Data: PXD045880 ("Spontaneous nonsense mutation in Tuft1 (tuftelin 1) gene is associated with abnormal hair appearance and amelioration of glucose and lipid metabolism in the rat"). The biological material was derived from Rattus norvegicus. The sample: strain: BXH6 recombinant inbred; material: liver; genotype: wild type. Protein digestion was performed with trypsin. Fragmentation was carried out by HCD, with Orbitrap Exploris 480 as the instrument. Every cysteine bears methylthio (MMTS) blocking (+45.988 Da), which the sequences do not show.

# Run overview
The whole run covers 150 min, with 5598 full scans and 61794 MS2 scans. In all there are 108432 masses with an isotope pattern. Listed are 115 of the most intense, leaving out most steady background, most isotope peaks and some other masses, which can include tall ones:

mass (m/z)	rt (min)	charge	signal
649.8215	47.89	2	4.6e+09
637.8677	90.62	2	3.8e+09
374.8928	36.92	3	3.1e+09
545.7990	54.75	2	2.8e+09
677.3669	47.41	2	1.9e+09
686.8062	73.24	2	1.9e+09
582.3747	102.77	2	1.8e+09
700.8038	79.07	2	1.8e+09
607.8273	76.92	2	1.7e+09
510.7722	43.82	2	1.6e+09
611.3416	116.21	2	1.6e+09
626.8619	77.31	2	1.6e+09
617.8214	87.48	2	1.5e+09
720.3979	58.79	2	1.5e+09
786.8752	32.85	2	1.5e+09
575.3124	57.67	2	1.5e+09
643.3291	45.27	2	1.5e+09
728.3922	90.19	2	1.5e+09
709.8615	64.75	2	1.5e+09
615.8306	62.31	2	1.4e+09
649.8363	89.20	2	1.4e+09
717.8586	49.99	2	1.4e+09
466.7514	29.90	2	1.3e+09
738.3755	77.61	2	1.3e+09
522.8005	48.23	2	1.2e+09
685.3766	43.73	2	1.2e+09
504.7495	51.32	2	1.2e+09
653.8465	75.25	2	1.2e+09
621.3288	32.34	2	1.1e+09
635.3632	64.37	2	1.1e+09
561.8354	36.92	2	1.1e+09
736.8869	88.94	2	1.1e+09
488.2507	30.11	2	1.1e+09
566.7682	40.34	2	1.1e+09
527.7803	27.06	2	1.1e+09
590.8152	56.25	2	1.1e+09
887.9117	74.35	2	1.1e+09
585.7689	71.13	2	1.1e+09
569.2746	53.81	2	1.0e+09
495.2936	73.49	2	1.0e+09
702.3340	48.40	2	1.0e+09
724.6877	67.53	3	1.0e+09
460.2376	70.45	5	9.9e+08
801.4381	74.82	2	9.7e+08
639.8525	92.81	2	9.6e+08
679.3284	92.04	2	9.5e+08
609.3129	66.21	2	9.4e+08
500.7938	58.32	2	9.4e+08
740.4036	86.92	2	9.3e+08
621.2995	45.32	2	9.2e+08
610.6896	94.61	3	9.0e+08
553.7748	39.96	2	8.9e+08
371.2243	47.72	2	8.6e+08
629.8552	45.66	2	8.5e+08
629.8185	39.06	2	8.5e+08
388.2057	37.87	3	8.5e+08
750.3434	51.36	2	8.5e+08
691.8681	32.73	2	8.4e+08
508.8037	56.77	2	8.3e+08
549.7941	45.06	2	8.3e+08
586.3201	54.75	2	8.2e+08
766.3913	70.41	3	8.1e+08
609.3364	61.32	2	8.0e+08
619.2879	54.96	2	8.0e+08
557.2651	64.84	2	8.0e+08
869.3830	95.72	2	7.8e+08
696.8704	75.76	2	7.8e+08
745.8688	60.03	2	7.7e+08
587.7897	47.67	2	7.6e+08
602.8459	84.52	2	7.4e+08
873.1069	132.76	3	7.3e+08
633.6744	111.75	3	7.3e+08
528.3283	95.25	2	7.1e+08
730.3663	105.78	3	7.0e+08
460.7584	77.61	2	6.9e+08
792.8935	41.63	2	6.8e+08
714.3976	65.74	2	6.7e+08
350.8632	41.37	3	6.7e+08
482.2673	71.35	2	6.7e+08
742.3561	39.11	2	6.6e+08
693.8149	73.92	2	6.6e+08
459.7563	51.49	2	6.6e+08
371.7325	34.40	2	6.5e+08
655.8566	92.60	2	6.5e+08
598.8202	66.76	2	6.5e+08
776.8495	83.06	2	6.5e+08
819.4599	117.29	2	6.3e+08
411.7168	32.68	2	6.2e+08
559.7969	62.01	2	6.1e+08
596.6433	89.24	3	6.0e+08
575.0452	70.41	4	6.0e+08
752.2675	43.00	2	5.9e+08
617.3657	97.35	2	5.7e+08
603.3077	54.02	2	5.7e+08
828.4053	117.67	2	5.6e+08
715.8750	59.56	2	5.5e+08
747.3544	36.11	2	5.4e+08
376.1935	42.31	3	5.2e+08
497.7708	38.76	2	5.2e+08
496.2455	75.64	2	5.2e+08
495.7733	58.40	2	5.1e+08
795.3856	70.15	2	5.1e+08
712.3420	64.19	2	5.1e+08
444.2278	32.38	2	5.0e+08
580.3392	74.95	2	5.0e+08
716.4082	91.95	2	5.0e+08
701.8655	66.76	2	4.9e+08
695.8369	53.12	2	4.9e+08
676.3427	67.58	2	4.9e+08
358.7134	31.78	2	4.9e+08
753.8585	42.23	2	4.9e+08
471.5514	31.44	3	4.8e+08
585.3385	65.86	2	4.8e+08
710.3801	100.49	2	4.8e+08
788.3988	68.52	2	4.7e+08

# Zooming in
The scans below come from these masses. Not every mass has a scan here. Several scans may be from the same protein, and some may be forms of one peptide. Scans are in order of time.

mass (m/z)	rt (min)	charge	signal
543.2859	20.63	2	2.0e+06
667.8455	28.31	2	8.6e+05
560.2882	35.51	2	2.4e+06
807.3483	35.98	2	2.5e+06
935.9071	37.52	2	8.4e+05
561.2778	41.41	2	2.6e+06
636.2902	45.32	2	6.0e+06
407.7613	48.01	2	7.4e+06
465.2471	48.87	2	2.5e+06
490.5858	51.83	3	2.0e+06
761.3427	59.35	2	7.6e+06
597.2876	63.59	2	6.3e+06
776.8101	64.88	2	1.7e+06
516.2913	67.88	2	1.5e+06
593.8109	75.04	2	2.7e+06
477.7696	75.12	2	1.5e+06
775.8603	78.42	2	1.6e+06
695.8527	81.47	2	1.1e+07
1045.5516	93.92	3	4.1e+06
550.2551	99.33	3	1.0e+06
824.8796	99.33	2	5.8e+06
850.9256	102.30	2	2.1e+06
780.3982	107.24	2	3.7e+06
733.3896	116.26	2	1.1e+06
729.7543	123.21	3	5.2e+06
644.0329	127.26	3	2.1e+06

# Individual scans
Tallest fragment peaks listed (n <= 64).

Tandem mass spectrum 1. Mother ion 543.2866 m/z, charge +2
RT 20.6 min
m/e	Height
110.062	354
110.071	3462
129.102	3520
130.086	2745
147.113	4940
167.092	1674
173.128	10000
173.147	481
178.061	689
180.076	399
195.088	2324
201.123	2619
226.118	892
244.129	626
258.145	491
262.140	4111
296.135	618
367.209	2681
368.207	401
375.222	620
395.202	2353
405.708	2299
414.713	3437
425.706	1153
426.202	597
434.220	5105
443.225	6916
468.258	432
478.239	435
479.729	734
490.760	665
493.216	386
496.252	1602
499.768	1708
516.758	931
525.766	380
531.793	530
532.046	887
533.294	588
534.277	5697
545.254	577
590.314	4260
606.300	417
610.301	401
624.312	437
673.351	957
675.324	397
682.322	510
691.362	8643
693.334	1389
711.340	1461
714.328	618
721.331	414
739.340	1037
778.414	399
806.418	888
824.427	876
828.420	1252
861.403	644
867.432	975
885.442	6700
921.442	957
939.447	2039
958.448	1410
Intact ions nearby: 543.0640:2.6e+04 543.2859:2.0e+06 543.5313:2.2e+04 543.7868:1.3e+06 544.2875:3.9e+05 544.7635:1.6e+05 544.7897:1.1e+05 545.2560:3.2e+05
Rank 1: SLGHTGGTLDK - confident
Assigned peaks:
  110.071 imm. H
  129.102 y(1)-H2O
  130.086 y(1)-NH3
  147.113 y(1)
  167.092 int GH-CO
  173.128 a(2)
  195.088 int GH
  201.123 b(2)
  244.129 y(2)-H2O
  258.145 b(3)
  262.140 y(2)
  296.135 int GHT
  367.209 a(4)
  375.222 y(3)
  395.202 b(4)
  405.708 y(8)-H2O 2+
  414.713 y(8) 2+
  434.220 y(9)-H2O 2+
  443.225 y(9) 2+
  468.258 a(5)
  478.239 b(5)-H2O
  490.760 y(10)-H2O 2+
  496.252 b(5)
  499.768 y(10) 2+
  533.294 y(5)
  534.277 parent-H2O 2+
  590.314 y(6)
  610.301 b(7)
  673.351 y(7)-H2O
  691.362 y(7)
  693.334 b(8)-H2O
  711.340 b(8)
  806.418 b(9)-H2O
  824.427 b(9)
  828.420 y(8)
  867.432 y(9)-H2O
  885.442 y(9)
  921.442 b(10)-H2O
  939.447 b(10)

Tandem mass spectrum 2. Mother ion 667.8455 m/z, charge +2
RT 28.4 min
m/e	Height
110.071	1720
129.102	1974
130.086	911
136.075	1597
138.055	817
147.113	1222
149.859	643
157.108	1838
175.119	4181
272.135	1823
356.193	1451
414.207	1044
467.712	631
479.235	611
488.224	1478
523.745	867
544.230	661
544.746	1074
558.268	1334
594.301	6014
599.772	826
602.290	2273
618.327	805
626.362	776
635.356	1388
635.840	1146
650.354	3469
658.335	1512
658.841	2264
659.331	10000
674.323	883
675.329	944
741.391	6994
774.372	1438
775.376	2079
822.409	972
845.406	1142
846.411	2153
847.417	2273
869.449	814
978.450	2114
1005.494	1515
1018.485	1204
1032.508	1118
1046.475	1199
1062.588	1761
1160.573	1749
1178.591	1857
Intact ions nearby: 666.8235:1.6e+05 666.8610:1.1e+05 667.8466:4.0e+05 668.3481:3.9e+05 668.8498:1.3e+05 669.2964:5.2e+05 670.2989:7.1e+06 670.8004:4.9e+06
Rank 1: RQEVLDQYQR - confident
Assigned peaks:
  136.075 imm. Y
  157.108 y(1)-H2O
  175.119 y(1)
  414.207 b(3)
  594.301 y(4)
  626.362 b(5)
  658.841 parent-H2O 2+
  659.331 parent-NH3 2+
  741.391 b(6)
  822.409 y(6)
  869.449 b(7)
  1032.508 b(8)
  1160.573 b(9)
  1178.591 y(9)

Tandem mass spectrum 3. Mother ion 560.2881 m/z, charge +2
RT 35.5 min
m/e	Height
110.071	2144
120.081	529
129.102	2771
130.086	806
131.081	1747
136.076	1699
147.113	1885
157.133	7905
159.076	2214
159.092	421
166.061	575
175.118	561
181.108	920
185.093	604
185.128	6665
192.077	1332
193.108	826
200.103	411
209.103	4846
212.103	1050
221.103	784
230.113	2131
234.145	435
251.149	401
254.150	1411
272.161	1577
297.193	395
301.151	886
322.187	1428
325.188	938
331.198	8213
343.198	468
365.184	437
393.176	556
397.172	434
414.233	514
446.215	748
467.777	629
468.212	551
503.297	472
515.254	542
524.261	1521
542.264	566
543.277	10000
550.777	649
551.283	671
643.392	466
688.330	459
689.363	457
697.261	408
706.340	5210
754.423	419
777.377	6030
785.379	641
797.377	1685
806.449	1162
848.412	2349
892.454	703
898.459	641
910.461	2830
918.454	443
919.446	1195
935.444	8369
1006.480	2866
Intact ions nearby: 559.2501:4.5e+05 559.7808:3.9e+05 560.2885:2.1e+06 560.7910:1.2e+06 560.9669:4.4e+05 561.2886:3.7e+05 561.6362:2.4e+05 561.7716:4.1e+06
Rank 1: LASAAYPDPSK - confident
Assigned peaks:
  129.102 y(1)-H2O
  130.086 y(1)-NH3
  131.081 int AS-CO
  136.076 imm. Y
  147.113 y(1)
  157.133 a(2)
  159.076 int AS
  185.093 int PS
  185.128 b(2)
  212.103 int ASA-H2O
  230.113 int ASA
  234.145 y(2)
  254.150 b(3)-H2O
  272.161 b(3)
  301.151 int ASAA
  325.188 b(4)-H2O
  331.198 y(3)
  343.198 b(4)
  393.176 int SAAY
  397.172 int PDPS
  414.233 b(5)
  543.277 y(5)
  551.283 parent-H2O 2+
  688.330 y(6)-H2O
  706.340 y(6)
  777.377 y(7)
  848.412 y(8)
  935.444 y(9)
  1006.480 y(10)

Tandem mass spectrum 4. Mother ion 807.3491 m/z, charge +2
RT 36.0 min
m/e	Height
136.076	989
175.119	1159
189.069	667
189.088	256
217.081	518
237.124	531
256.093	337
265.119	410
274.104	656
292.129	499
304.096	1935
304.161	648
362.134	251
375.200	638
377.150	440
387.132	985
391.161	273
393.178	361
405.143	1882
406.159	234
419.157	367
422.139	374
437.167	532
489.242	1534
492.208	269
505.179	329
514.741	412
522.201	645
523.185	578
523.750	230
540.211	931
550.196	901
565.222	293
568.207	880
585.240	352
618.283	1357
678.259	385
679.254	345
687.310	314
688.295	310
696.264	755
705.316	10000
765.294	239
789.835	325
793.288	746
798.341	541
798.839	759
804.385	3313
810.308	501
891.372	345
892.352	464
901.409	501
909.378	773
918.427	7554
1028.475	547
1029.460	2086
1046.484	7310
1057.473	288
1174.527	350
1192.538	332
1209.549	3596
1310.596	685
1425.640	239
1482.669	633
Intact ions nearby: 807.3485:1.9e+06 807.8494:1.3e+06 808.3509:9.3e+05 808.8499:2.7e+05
Rank 1: MGDTYQNVSENAER - confident
Assigned peaks:
  136.076 imm. Y
  175.119 y(1)
  189.069 b(2)
  189.088 int DT-CO
  217.081 int DT
  237.124 int TY-CO
  256.093 int GDT-H2O
  265.119 int TY
  274.104 int GDT
  292.129 int YQ
  304.096 b(3)
  304.161 y(2)
  375.200 y(3)
  377.150 a(4)
  387.132 b(4)-H2O
  393.178 int TYQ
  405.143 b(4)
  437.167 int GDTY
  489.242 y(4)
  514.741 y(9)-H2O 2+
  523.750 y(9) 2+
  540.211 a(5)
  550.196 b(5)-H2O
  568.207 b(5)
  618.283 y(5)
  678.259 b(6)-H2O
  687.310 y(6)-H2O
  688.295 y(6)-NH3
  696.264 b(6)
  705.316 y(6)
  793.288 b(7)-NH3
  798.341 parent-H2O 2+
  798.839 parent-NH3 2+
  804.385 y(7)
  810.308 b(7)
  891.372 b(8)-H2O
  892.352 b(8)-NH3
  901.409 y(8)-NH3
  909.378 b(8)
  918.427 y(8)
  1028.475 y(9)-H2O
  1029.460 y(9)-NH3
  1046.484 y(9)
  1209.549 y(10)
  1310.596 y(11)

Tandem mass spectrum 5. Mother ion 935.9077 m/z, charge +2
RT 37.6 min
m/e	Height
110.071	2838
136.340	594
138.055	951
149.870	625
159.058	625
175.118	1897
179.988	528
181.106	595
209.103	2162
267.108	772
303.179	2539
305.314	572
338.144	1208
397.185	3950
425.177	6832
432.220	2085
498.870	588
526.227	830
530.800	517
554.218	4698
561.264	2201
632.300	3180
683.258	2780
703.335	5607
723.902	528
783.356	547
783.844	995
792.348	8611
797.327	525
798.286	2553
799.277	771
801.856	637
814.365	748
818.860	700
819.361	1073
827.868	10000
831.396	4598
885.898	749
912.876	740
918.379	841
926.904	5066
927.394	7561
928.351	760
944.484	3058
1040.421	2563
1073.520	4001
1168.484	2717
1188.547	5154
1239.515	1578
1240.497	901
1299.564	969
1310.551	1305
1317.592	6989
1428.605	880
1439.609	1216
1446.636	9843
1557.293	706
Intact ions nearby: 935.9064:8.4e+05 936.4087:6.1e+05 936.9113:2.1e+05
Rank 1: TDAHEEDELQAAEEQR - confident
Assigned peaks:
  110.071 imm. H
  175.118 y(1)
  209.103 int AH
  267.108 int HE
  303.179 y(2)
  338.144 int AHE
  397.185 a(4)
  425.177 b(4)
  432.220 y(3)
  526.227 a(5)
  554.218 b(5)
  561.264 y(4)
  632.300 y(5)
  683.258 b(6)
  703.335 y(6)
  783.356 y(13)-H2O 2+
  783.844 y(13)-NH3 2+
  792.348 y(13) 2+
  798.286 b(7)
  814.365 y(7)-NH3
  818.860 y(14)-H2O 2+
  819.361 y(14)-NH3 2+
  827.868 y(14) 2+
  831.396 y(7)
  926.904 parent-H2O 2+
  927.394 parent-NH3 2+
  944.484 y(8)
  1040.421 b(9)
  1073.520 y(9)
  1168.484 b(10)
  1188.547 y(10)
  1239.515 b(11)
  1299.564 y(11)-H2O
  1310.551 b(12)
  1317.592 y(11)
  1428.605 y(12)-H2O
  1439.609 b(13)
  1446.636 y(12)

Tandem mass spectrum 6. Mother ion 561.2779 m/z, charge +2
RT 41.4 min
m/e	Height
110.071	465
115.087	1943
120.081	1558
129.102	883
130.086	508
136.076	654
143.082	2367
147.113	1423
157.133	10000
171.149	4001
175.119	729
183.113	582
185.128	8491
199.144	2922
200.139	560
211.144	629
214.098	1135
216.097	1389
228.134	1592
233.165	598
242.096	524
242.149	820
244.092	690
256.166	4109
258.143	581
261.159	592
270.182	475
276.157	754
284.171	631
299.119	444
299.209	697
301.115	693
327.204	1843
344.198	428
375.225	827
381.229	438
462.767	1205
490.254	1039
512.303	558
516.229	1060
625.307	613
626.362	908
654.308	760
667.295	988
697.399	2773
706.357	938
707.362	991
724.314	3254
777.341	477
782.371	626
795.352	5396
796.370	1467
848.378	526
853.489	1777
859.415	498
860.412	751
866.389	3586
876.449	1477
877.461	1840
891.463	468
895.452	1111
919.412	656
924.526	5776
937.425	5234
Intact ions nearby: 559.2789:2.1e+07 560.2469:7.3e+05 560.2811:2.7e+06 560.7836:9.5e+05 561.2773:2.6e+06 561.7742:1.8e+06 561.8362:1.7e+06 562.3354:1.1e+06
Rank 1: LAAAANCQVSK - confident
Assigned peaks:
  115.087 int AA-CO
  129.102 y(1)-H2O
  130.086 y(1)-NH3
  143.082 int AA
  147.113 y(1)
  157.133 a(2)
  185.128 b(2)
  200.139 int QV-CO
  228.134 int QV
  256.166 b(3)
  299.209 a(4)
  327.204 b(4)
  724.314 y(6)
  777.341 y(7)-H2O
  795.352 y(7)
  848.378 y(8)-H2O
  866.389 y(8)
  919.412 y(9)-H2O
  937.425 y(9)
Likely interfering peptide: VVAGVASALAHK, 2+, precursor 561.84. Ions: b(2) 199.144, b(3) 270.182, y(2) 284.171, y(6) 626.362, y(7) 697.399, y(9) 853.489, y(10) 924.526

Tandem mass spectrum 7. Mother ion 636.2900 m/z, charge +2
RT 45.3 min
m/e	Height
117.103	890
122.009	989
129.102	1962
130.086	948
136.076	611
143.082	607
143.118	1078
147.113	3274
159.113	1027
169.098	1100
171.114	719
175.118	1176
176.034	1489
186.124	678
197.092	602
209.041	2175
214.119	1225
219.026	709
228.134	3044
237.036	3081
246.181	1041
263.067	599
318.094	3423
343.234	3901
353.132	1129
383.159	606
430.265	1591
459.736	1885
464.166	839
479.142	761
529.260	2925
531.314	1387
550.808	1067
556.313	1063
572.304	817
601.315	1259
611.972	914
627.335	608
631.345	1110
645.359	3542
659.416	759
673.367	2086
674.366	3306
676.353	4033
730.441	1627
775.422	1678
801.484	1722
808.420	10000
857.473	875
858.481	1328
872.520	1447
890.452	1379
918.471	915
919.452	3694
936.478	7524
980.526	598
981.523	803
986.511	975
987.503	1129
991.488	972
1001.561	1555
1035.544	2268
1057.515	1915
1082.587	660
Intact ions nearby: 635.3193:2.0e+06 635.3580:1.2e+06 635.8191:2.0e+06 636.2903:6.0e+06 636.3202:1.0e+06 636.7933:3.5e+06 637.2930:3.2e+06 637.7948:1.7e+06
Rank 1: CSVQYNTSPVK - confident
Assigned peaks:
  122.009 a(1)
  129.102 y(1)-H2O
  130.086 y(1)-NH3
  136.076 imm. Y
  147.113 y(1)
  209.041 a(2)
  219.026 b(2)-H2O
  228.134 int VQ
  237.036 b(2)
  246.181 y(2)
  318.094 b(3)-H2O
  343.234 y(3)
  430.265 y(4)
  459.736 y(8)-H2O 2+
  464.166 b(4)
  531.314 y(5)
  645.359 y(6)
  808.420 y(7)
  918.471 y(8)-H2O
  919.452 y(8)-NH3
  936.478 y(8)
  1035.544 y(9)
Likely interfering peptide: AAQEAAATQLGLK, 2+, precursor 636.35. Ions: b(2) 143.082, y(7) 730.441, y(8) 801.484, y(9) 872.520, y(10) 1001.561

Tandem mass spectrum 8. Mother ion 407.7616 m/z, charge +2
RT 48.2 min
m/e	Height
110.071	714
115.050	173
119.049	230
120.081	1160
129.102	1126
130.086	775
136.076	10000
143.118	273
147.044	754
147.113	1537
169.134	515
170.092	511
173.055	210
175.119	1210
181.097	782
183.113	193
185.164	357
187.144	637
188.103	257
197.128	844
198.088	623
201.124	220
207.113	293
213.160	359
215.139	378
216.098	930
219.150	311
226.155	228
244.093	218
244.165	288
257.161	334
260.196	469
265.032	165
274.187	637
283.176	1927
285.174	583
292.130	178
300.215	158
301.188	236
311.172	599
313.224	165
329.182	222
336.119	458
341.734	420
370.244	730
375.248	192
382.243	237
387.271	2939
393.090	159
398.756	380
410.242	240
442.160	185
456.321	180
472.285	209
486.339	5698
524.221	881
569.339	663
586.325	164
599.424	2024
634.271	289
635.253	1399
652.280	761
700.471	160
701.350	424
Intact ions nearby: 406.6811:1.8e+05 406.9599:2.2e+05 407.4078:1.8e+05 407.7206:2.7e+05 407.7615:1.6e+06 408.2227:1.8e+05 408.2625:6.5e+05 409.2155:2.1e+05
Rank 1: GGTLVLVR - confident
Assigned peaks:
  115.050 b(2)
  175.119 y(1)
  188.103 a(3)
  198.088 b(3)-H2O
  216.098 b(3)
  257.161 y(2)-NH3
  274.187 y(2)
  300.215 y(5) 2+
  301.188 a(4)
  311.172 b(4)-H2O
  329.182 b(4)
  341.734 y(6)-H2O 2+
  370.244 y(3)-NH3
  387.271 y(3)
  398.756 parent-H2O 2+
  410.242 b(5)-H2O
  486.339 y(4)
  599.424 y(5)
  700.471 y(6)

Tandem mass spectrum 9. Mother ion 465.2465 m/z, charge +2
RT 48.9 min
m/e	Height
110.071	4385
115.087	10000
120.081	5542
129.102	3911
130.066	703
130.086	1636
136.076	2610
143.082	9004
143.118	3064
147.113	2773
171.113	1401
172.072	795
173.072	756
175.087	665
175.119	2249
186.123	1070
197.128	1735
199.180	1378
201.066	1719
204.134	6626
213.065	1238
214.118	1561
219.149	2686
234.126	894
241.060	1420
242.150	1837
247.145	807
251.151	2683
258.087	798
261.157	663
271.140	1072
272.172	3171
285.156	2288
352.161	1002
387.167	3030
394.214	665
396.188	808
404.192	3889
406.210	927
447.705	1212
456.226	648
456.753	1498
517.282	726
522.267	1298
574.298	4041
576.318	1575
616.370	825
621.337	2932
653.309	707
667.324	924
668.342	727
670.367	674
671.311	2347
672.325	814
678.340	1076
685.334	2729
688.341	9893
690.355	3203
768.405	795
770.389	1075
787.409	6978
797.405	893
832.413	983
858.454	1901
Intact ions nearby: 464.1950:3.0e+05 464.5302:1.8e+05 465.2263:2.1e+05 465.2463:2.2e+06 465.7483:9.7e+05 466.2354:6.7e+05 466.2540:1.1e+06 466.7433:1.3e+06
Rank 1: AAAGAAREGR - fairly confident
Assigned peaks:
  115.087 a(2)
  143.082 b(2)
  175.119 y(1)
  186.123 a(3)
  214.118 b(3)
  271.140 b(4)
  394.214 y(8) 2+
  517.282 y(4)
  770.389 y(8)-NH3
  787.409 y(8)
  858.454 y(9)

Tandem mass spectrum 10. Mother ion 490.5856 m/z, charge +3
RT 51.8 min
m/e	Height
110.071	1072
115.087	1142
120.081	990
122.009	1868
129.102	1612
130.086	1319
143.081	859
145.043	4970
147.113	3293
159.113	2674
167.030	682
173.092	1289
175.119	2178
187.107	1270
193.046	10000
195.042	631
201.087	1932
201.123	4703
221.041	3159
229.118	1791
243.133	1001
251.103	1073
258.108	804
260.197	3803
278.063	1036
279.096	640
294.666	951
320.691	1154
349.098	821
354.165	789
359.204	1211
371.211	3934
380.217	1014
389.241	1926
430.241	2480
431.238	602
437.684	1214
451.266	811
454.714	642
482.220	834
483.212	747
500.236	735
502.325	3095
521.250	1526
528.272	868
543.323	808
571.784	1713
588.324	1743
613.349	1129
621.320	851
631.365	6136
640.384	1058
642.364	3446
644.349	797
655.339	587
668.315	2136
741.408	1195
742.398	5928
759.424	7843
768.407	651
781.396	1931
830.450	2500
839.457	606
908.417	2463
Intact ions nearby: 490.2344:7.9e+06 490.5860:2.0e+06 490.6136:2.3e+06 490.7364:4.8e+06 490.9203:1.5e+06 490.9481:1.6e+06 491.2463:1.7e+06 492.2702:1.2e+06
Rank 1: DLVSSEALFHSHK - fairly confident
Assigned peaks:
  110.071 imm. H
  120.081 imm. F
  129.102 y(1)-H2O
  130.086 y(1)-NH3
  147.113 y(1)
  201.123 a(2)
  229.118 b(2)
  528.272 y(9) 2+
  571.784 y(10) 2+
  621.320 y(11) 2+
  655.339 y(5)
  768.407 y(6)
  839.457 y(7)

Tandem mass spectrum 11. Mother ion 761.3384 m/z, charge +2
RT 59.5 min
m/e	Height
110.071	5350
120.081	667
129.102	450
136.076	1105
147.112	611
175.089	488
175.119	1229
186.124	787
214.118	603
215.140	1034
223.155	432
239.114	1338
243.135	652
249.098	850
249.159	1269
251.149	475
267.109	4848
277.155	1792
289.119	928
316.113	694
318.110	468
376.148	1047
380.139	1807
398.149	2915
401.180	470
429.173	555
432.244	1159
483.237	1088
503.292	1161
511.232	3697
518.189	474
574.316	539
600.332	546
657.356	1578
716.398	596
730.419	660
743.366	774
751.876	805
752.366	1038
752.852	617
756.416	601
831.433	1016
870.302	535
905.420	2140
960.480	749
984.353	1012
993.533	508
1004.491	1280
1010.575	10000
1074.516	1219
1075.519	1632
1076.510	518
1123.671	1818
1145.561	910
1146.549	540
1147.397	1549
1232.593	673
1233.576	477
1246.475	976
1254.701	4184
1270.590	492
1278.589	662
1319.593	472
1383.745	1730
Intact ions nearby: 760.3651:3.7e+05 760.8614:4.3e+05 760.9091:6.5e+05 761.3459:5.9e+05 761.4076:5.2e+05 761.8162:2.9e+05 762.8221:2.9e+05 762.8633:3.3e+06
Rank 1: MADEAVCVGPAPTSK - confident
Assigned peaks:
  129.102 y(1)-H2O
  147.112 y(1)
  175.089 a(2)
  318.110 b(3)
  432.244 y(4)
  518.189 b(5)
  600.332 y(6)
  657.356 y(7)
  756.416 y(8)
  905.420 y(9)
  1004.491 y(10)
  1075.519 y(11)
  1319.593 y(13)
Likely interfering peptide: HEMLPANLIQAQR, 2+, precursor 760.91. Ions: y(1) 175.119, b(2) 267.109, b(3) 398.149, b(4) 511.232, y(9) 1010.575, y(11) 1254.701, y(12) 1383.745

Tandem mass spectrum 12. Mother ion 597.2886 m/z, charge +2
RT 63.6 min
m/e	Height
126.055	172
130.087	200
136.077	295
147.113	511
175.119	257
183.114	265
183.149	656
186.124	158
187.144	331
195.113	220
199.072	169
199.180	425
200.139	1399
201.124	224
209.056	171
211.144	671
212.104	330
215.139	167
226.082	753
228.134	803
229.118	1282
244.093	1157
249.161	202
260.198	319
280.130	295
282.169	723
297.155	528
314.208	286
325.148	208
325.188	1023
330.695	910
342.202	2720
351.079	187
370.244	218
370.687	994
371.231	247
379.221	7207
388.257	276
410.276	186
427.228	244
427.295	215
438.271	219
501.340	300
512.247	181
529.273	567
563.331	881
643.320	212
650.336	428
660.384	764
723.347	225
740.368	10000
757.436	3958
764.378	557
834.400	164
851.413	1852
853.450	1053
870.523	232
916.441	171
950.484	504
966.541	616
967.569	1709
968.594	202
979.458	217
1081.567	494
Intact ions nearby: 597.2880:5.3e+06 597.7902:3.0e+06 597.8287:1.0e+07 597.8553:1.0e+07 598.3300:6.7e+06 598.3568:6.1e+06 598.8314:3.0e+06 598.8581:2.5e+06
Rank 1: ENVSNCIQLK - fairly confident
Assigned peaks:
  130.087 y(1)-NH3
  147.113 y(1)
  226.082 b(2)-H2O
  244.093 b(2)
  260.198 y(2)
  325.148 b(3)-H2O
  370.244 y(3)-H2O
  371.231 y(3)-NH3
  388.257 y(3)
  501.340 y(4)
  650.336 y(5)
  764.378 y(6)
  851.413 y(7)
  950.484 y(8)
Likely interfering peptide: IDIIPNPQER, 2+, precursor 597.83. Ions: y(1) 175.119, b(2) 229.118, b(3) 342.202, y(4) 529.273, y(5) 643.320, y(6) 740.368, y(7) 853.450, y(8) 966.541, y(9) 1081.567

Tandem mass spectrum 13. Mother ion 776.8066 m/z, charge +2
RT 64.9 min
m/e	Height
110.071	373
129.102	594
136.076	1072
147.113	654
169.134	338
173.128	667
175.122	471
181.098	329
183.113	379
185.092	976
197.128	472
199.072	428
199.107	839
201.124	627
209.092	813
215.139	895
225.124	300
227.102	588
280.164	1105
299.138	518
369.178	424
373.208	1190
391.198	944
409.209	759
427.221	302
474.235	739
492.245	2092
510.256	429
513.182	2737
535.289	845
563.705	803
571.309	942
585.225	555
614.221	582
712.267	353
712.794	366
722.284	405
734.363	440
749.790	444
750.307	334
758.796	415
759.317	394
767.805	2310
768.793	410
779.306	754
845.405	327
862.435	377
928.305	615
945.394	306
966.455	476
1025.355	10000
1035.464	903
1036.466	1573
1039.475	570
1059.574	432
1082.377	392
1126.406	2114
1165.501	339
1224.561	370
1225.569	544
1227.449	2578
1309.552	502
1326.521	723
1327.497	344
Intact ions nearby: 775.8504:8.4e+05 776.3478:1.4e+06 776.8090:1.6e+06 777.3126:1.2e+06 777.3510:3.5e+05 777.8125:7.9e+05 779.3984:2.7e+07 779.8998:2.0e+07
Rank 1: EPVTTPCGHNFCR - fairly confident
Assigned peaks:
  110.071 imm. H
  169.134 int PV-CO
  173.128 int VT-CO
  175.122 y(1)
  183.113 int VT-H2O
  197.128 int PV
  199.107 a(2)
  201.124 int VT
  209.092 b(2)-H2O
  227.102 b(2)
  409.209 b(4)-H2O
  427.221 b(4)
  510.256 b(5)-H2O
  513.182 y(8) 2+
  563.705 y(9) 2+
  585.225 y(4)
  722.284 y(5)
  767.805 parent-H2O 2+
  779.306 y(6)
  928.305 y(7)
  1025.355 y(8)
  1126.406 y(9)
  1227.449 y(10)
  1326.521 y(11)

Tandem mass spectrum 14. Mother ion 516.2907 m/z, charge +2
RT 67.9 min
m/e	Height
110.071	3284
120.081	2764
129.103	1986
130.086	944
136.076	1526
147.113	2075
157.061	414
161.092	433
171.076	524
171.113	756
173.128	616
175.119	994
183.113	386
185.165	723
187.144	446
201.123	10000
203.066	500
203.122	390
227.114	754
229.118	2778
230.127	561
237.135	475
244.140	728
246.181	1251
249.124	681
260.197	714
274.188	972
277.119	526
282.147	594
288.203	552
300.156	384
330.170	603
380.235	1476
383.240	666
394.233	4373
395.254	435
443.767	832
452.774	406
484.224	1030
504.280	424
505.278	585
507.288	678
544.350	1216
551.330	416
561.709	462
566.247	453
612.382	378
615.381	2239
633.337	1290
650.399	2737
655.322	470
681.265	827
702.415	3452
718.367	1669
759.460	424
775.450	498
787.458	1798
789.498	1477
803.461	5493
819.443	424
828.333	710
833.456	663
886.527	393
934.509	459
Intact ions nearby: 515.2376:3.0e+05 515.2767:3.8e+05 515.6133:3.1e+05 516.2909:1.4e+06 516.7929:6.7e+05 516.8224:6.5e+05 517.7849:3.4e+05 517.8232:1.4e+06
Rank 1: DLTSAGNLLK - confident
Assigned peaks:
  129.103 y(1)-H2O
  130.086 y(1)-NH3
  147.113 y(1)
  201.123 a(2)
  229.118 b(2)
  260.197 y(2)
  330.170 b(3)
  507.288 parent-H2O 2+
  544.350 y(5)
  615.381 y(6)
  702.415 y(7)
  803.461 y(8)

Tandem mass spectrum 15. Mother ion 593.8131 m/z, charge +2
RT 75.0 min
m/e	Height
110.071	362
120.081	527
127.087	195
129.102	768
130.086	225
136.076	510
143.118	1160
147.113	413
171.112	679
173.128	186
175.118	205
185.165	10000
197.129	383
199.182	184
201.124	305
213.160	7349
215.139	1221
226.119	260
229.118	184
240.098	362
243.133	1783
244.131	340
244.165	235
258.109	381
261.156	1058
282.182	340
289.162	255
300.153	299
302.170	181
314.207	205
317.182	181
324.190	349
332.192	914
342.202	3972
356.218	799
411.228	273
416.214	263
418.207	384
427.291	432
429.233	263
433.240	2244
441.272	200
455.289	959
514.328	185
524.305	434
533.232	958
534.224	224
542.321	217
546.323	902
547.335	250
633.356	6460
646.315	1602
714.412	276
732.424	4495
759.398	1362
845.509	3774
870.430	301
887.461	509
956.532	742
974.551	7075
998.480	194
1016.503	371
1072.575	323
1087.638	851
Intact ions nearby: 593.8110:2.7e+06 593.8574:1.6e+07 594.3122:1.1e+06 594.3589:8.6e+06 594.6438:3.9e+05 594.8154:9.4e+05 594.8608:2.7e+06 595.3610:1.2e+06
Rank 1: GLEQLLDENR - fairly confident
Assigned peaks:
  143.118 a(2)
  171.112 b(2)
  175.118 y(1)
  289.162 y(2)
  300.153 b(3)
  418.207 y(3)
  533.232 y(4)
  646.315 y(5)
  759.398 y(6)
  870.430 y(7)-NH3
  887.461 y(7)
  998.480 y(8)-H2O
  1016.503 y(8)

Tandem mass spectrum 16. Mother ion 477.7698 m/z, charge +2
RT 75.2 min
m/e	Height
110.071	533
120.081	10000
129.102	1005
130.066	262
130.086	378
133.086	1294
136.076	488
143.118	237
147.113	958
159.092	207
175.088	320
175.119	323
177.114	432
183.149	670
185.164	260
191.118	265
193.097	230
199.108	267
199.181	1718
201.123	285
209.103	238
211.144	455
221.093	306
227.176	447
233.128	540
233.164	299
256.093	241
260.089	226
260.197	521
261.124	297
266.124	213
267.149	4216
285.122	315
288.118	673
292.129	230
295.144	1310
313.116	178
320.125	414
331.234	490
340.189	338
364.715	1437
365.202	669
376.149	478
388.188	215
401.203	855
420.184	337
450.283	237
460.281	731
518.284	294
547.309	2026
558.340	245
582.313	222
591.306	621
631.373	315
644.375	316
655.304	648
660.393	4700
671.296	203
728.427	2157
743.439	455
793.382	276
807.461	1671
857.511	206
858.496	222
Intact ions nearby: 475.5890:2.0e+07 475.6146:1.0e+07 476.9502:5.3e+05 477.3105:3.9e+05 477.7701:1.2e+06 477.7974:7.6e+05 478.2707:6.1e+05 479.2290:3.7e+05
Rank 1: FFISEALK - confident
Assigned peaks:
  120.081 imm. F
  129.102 y(1)-H2O
  130.086 y(1)-NH3
  147.113 y(1)
  201.123 int IS
  260.197 y(2)
  267.149 a(2)
  288.118 int SEA
  295.144 b(2)
  331.234 y(3)
  401.203 int ISEA
  460.281 y(4)
  547.309 y(5)
  660.393 y(6)
  807.461 y(7)

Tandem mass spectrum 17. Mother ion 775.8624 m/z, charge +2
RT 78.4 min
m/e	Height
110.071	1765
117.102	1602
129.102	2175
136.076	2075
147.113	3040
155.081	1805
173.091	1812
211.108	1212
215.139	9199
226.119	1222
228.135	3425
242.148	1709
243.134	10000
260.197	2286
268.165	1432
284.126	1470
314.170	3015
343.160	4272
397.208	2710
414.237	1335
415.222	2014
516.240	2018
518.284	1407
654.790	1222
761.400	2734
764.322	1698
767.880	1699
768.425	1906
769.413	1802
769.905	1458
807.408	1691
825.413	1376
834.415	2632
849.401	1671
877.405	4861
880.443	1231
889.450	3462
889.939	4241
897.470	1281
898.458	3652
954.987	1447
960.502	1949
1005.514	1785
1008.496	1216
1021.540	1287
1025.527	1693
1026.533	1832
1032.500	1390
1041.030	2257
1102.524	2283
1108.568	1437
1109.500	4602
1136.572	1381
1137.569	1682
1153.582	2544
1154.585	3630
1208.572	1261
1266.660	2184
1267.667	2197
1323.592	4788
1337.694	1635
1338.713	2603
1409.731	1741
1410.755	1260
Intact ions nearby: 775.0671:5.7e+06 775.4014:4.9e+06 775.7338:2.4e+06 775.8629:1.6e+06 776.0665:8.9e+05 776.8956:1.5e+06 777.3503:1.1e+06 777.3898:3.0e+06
Rank 1: VQDVCAQGEDILSK - confident
Assigned peaks:
  129.102 y(1)-H2O
  147.113 y(1)
  211.108 b(2)-NH3
  228.135 b(2)
  343.160 b(3)
  761.400 y(7)
  889.450 y(8)
  960.502 y(9)
  1109.500 y(10)
  1208.572 y(11)
  1323.592 y(12)

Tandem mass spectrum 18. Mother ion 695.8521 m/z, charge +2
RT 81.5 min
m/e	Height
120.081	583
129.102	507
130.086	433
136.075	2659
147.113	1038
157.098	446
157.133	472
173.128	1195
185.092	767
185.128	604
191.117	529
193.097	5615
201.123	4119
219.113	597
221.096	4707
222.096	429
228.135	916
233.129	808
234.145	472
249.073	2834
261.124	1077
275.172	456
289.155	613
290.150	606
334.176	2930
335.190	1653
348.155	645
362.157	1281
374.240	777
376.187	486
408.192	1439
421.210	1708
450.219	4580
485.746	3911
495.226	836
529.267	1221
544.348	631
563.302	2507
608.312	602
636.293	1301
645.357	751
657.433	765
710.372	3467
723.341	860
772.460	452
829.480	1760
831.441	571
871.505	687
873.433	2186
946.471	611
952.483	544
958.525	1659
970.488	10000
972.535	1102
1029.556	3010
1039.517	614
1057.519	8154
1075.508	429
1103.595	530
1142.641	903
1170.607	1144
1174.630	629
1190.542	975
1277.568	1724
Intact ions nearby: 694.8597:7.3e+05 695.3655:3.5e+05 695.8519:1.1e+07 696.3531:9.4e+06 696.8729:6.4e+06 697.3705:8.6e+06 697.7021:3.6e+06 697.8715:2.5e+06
Rank 1: CVIAEGDLGIVQK - fairly confident
Assigned peaks:
  129.102 y(1)-H2O
  130.086 y(1)-NH3
  147.113 y(1)
  249.073 b(2)
  275.172 y(2)
  362.157 b(3)
  374.240 y(3)
  544.348 y(5)
  657.433 y(6)
  772.460 y(7)
  829.480 y(8)
  958.525 y(9)
  1029.556 y(10)
  1142.641 y(11)

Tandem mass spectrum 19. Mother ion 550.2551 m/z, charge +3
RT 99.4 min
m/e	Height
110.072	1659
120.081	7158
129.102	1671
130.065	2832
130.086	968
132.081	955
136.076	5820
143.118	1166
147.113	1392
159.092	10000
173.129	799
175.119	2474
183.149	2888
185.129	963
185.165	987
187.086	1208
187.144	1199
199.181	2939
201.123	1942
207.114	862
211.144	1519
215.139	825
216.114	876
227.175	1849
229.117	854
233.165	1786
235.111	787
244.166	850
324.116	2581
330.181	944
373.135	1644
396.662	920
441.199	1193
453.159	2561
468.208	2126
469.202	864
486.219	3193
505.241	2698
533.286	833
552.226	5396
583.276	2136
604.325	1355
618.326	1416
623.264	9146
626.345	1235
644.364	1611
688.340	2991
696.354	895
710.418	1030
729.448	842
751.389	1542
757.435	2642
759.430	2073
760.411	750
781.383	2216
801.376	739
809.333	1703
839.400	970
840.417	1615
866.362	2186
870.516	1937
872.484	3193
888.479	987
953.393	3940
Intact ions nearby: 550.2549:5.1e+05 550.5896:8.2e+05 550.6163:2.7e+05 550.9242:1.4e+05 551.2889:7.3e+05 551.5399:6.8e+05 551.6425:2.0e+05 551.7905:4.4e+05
Rank 1: QEDIPISGWAVECR - confident
Assigned peaks:
  159.092 imm. W
  173.129 int IS-CO
  175.119 y(1)
  183.149 int IP-CO
  201.123 int IS
  211.144 int IP
  229.117 int DI
  324.116 y(2)
  373.135 b(3)
  396.662 y(6)-NH3 2+
  453.159 y(3)
  468.208 b(4)-H2O
  486.219 b(4)
  552.226 y(4)
  583.276 b(5)
  623.264 y(5)
  696.354 b(6)
  809.333 y(6)
  840.417 b(8)
  866.362 y(7)
  953.393 y(8)
Likely interfering peptide: RPFGVSLLYIGWDK, 3+, precursor 550.97. Ions: y(1) 147.113, y(4) 505.241, y(5) 618.326, b(7) 757.435, y(6) 781.383, b(8) 870.516

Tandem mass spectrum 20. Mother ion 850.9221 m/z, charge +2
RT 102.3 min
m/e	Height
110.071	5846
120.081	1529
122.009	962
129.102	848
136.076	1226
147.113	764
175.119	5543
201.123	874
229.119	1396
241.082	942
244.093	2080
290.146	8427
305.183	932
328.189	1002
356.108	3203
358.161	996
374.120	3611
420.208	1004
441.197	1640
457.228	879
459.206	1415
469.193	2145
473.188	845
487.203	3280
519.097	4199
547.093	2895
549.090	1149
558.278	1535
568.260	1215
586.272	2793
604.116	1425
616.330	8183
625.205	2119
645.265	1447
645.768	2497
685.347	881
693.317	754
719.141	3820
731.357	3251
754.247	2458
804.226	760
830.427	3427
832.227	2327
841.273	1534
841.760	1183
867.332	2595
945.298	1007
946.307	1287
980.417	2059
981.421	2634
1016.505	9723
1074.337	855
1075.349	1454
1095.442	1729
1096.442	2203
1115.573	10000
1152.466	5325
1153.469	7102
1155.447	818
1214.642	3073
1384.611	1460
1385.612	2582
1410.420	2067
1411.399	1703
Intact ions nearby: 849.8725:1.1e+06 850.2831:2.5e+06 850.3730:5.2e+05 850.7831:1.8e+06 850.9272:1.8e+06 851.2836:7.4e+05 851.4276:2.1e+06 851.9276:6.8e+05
Rank 1: EEDLVVWVDPVDGTK - confident
Assigned peaks:
  129.102 y(1)-H2O
  147.113 y(1)
  241.082 b(2)-H2O
  305.183 y(3)
  328.189 int DLV
  356.108 b(3)-H2O
  358.161 int EDL
  374.120 b(3)
  420.208 y(4)
  457.228 int EDLV
  459.206 a(4)
  469.193 b(4)-H2O
  487.203 b(4)
  558.278 a(5)
  568.260 b(5)-H2O
  586.272 b(5)
  616.330 y(6)
  685.347 b(6)
  731.357 y(7)
  830.427 y(8)
  1016.505 y(9)
  1115.573 y(10)
  1214.642 y(11)

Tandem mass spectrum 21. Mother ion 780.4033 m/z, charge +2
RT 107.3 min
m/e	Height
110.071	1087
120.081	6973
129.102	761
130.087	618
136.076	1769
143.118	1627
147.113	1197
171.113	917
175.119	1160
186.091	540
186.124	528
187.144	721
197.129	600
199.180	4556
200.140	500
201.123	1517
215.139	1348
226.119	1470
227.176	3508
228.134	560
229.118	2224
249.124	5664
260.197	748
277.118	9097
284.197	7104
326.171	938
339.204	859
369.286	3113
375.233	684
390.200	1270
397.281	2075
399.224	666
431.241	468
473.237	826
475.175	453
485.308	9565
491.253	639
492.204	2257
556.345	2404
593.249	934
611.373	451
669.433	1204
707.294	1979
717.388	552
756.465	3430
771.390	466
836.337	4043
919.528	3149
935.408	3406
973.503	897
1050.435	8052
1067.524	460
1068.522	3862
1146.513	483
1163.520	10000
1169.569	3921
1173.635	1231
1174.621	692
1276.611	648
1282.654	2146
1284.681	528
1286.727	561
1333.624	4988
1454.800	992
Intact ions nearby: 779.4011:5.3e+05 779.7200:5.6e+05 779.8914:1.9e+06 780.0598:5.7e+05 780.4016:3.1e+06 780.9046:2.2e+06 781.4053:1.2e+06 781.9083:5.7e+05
Rank 1: LLGILDVENTPCAR - confident
Assigned peaks:
  175.119 y(1)
  199.180 a(2)
  227.176 b(2)
  284.197 b(3)
  369.286 a(4)
  397.281 b(4)
  399.224 int GILD
  475.175 y(4)-NH3
  492.204 y(4)
  593.249 y(5)
  707.294 y(6)
  771.390 parent-H2O 2+
  836.337 y(7)
  935.408 y(8)
  1050.435 y(9)
  1163.520 y(10)
  1276.611 y(11)
  1333.624 y(12)

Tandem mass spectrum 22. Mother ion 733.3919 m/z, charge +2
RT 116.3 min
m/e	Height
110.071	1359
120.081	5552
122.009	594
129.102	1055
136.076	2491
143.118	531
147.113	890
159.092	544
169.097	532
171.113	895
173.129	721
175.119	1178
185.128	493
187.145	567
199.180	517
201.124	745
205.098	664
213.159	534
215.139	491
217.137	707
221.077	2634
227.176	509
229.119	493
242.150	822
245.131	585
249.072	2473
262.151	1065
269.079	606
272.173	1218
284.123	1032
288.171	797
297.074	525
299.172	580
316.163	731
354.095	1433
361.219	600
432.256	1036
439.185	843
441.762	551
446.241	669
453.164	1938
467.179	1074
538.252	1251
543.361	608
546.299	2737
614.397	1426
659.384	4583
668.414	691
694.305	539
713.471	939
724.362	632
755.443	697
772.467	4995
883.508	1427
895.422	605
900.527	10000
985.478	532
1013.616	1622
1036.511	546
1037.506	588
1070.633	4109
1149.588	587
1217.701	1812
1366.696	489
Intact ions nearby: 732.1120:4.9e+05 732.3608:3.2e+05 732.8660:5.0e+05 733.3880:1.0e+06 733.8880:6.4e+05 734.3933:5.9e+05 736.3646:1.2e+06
Rank 1: VCFGIQLLNAVSR - confident
Assigned peaks:
  120.081 imm. F
  143.118 int GI-CO
  171.113 int GI
  175.119 y(1)
  199.180 int LL-CO
  205.098 int FG
  221.077 a(2)
  227.176 int LL
  242.150 int IQ
  249.072 b(2)
  262.151 y(2)
  269.079 int CF-CO
  297.074 int CF
  299.172 int GIQ
  354.095 int CFG
  361.219 y(3)
  432.256 y(4)
  441.762 y(8)-H2O 2+
  446.241 int FGIQ
  453.164 b(4)
  467.179 int CFGI
  546.299 y(5)
  659.384 y(6)
  694.305 b(6)
  755.443 y(7)-NH3
  772.467 y(7)
  883.508 y(8)-NH3
  900.527 y(8)
  1013.616 y(9)
  1070.633 y(10)
  1217.701 y(11)
  1366.696 y(12)

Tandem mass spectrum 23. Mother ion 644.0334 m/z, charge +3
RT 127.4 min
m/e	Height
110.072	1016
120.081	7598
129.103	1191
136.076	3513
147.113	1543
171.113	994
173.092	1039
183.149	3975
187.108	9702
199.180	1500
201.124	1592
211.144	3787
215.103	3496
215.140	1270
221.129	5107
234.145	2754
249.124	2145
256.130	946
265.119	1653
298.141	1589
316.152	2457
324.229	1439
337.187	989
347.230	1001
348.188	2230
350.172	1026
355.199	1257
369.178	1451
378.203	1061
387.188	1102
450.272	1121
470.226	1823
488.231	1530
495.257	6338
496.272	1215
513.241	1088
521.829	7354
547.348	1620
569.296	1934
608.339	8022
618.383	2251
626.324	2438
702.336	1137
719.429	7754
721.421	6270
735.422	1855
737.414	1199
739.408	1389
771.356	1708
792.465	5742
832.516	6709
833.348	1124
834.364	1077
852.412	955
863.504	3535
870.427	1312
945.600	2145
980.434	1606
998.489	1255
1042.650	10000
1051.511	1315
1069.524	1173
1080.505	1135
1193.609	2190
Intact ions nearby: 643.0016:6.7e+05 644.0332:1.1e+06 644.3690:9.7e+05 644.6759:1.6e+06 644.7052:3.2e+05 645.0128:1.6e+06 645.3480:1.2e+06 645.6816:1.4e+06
Rank 1: DVTATVDSVPLITASILSK - confident
Assigned peaks:
  129.103 y(1)-H2O
  147.113 y(1)
  173.092 int TA
  183.149 int PL-CO
  187.108 a(2)
  201.124 int VT
  211.144 int PL
  215.103 b(2)
  215.140 int IT
  234.145 y(2)
  298.141 b(3)-H2O
  316.152 b(3)
  324.229 int PLI
  347.230 y(3)
  369.178 b(4)-H2O
  387.188 b(4)
  470.226 b(5)-H2O
  488.231 b(5)
  521.829 y(10) 2+
  547.348 y(5)
  569.296 b(6)-H2O
  618.383 y(6)
  702.336 b(7)
  719.429 y(7)
  771.356 b(8)-H2O
  832.516 y(8)
  870.427 b(9)-H2O
  945.600 y(9)
  1042.650 y(10)

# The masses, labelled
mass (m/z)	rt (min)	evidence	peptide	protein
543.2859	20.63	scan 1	SLGHTGGTLDK	Tymp
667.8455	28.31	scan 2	RQEVLDQYQR	Spta1
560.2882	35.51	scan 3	LASAAYPDPSK	Yars1
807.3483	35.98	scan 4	MGDTYQNVSENAER	Trim21
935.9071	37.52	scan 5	TDAHEEDELQAAEEQR	Ccdc93
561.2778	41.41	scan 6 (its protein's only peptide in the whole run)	LAAAANCQVSK	Epc1 (rests on one peptide)
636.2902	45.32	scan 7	CSVQYNTSPVK	BWK3 (Q5VLR6)
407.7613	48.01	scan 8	GGTLVLVR	Slc26a1
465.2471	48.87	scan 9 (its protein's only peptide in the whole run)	AAAGAAREGR	Bcl2l11 (rests on one peptide)
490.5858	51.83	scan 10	DLVSSEALFHSHK	Spta1
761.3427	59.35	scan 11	MADEAVCVGPAPTSK	Pcca
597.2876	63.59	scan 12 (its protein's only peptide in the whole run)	ENVSNCIQLK	Mcts1 (rests on one peptide)
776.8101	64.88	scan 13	EPVTTPCGHNFCR	Trim25
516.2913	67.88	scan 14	DLTSAGNLLK	Spta1
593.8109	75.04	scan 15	GLEQLLDENR	Cul4a
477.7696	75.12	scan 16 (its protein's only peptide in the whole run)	FFISEALK	Ggh (rests on one peptide)
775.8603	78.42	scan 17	VQDVCAQGEDILSK	Spta1
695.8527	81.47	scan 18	CVIAEGDLGIVQK	Bpnt1
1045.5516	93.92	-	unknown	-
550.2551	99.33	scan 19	QEDIPISGWAVECR	Pcca
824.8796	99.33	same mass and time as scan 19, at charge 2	QEDIPISGWAVECR	Pcca
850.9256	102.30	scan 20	EEDLVVWVDPVDGTK	Bpnt1
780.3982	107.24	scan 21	LLGILDVENTPCAR	Cox20
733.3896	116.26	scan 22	VCFGIQLLNAVSR	Mgll
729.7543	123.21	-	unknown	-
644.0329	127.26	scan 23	DVTATVDSVPLITASILSK	Tymp

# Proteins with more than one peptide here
- Scans 1 and 23: 2 peptides of Thymidine phosphorylase (Tymp, Q5FVR2). These scans cover residues 140-150 and 196-214 of its 476 residues.
- Scans 2, 10, 14 and 17: 4 peptides of Spectrin alpha chain, erythrocytic 1 (Spta1, D4A678). These scans cover residues 27-36, 293-305, 1636-1645 and 1873-1886 of its 2415 residues.
- Scans 11 and 19: 2 peptides of Propionyl-CoA carboxylase alpha chain, mitochondrial (Pcca, P14882). These scans cover residues 114-128 and 395-408 of its 737 residues.
- Scans 18 and 20: 2 peptides of 3'(2'),5'-bisphosphate nucleotidase 1 (Bpnt1, Q9Z1N4). These scans cover residues 28-40 and 109-123 of its 308 residues.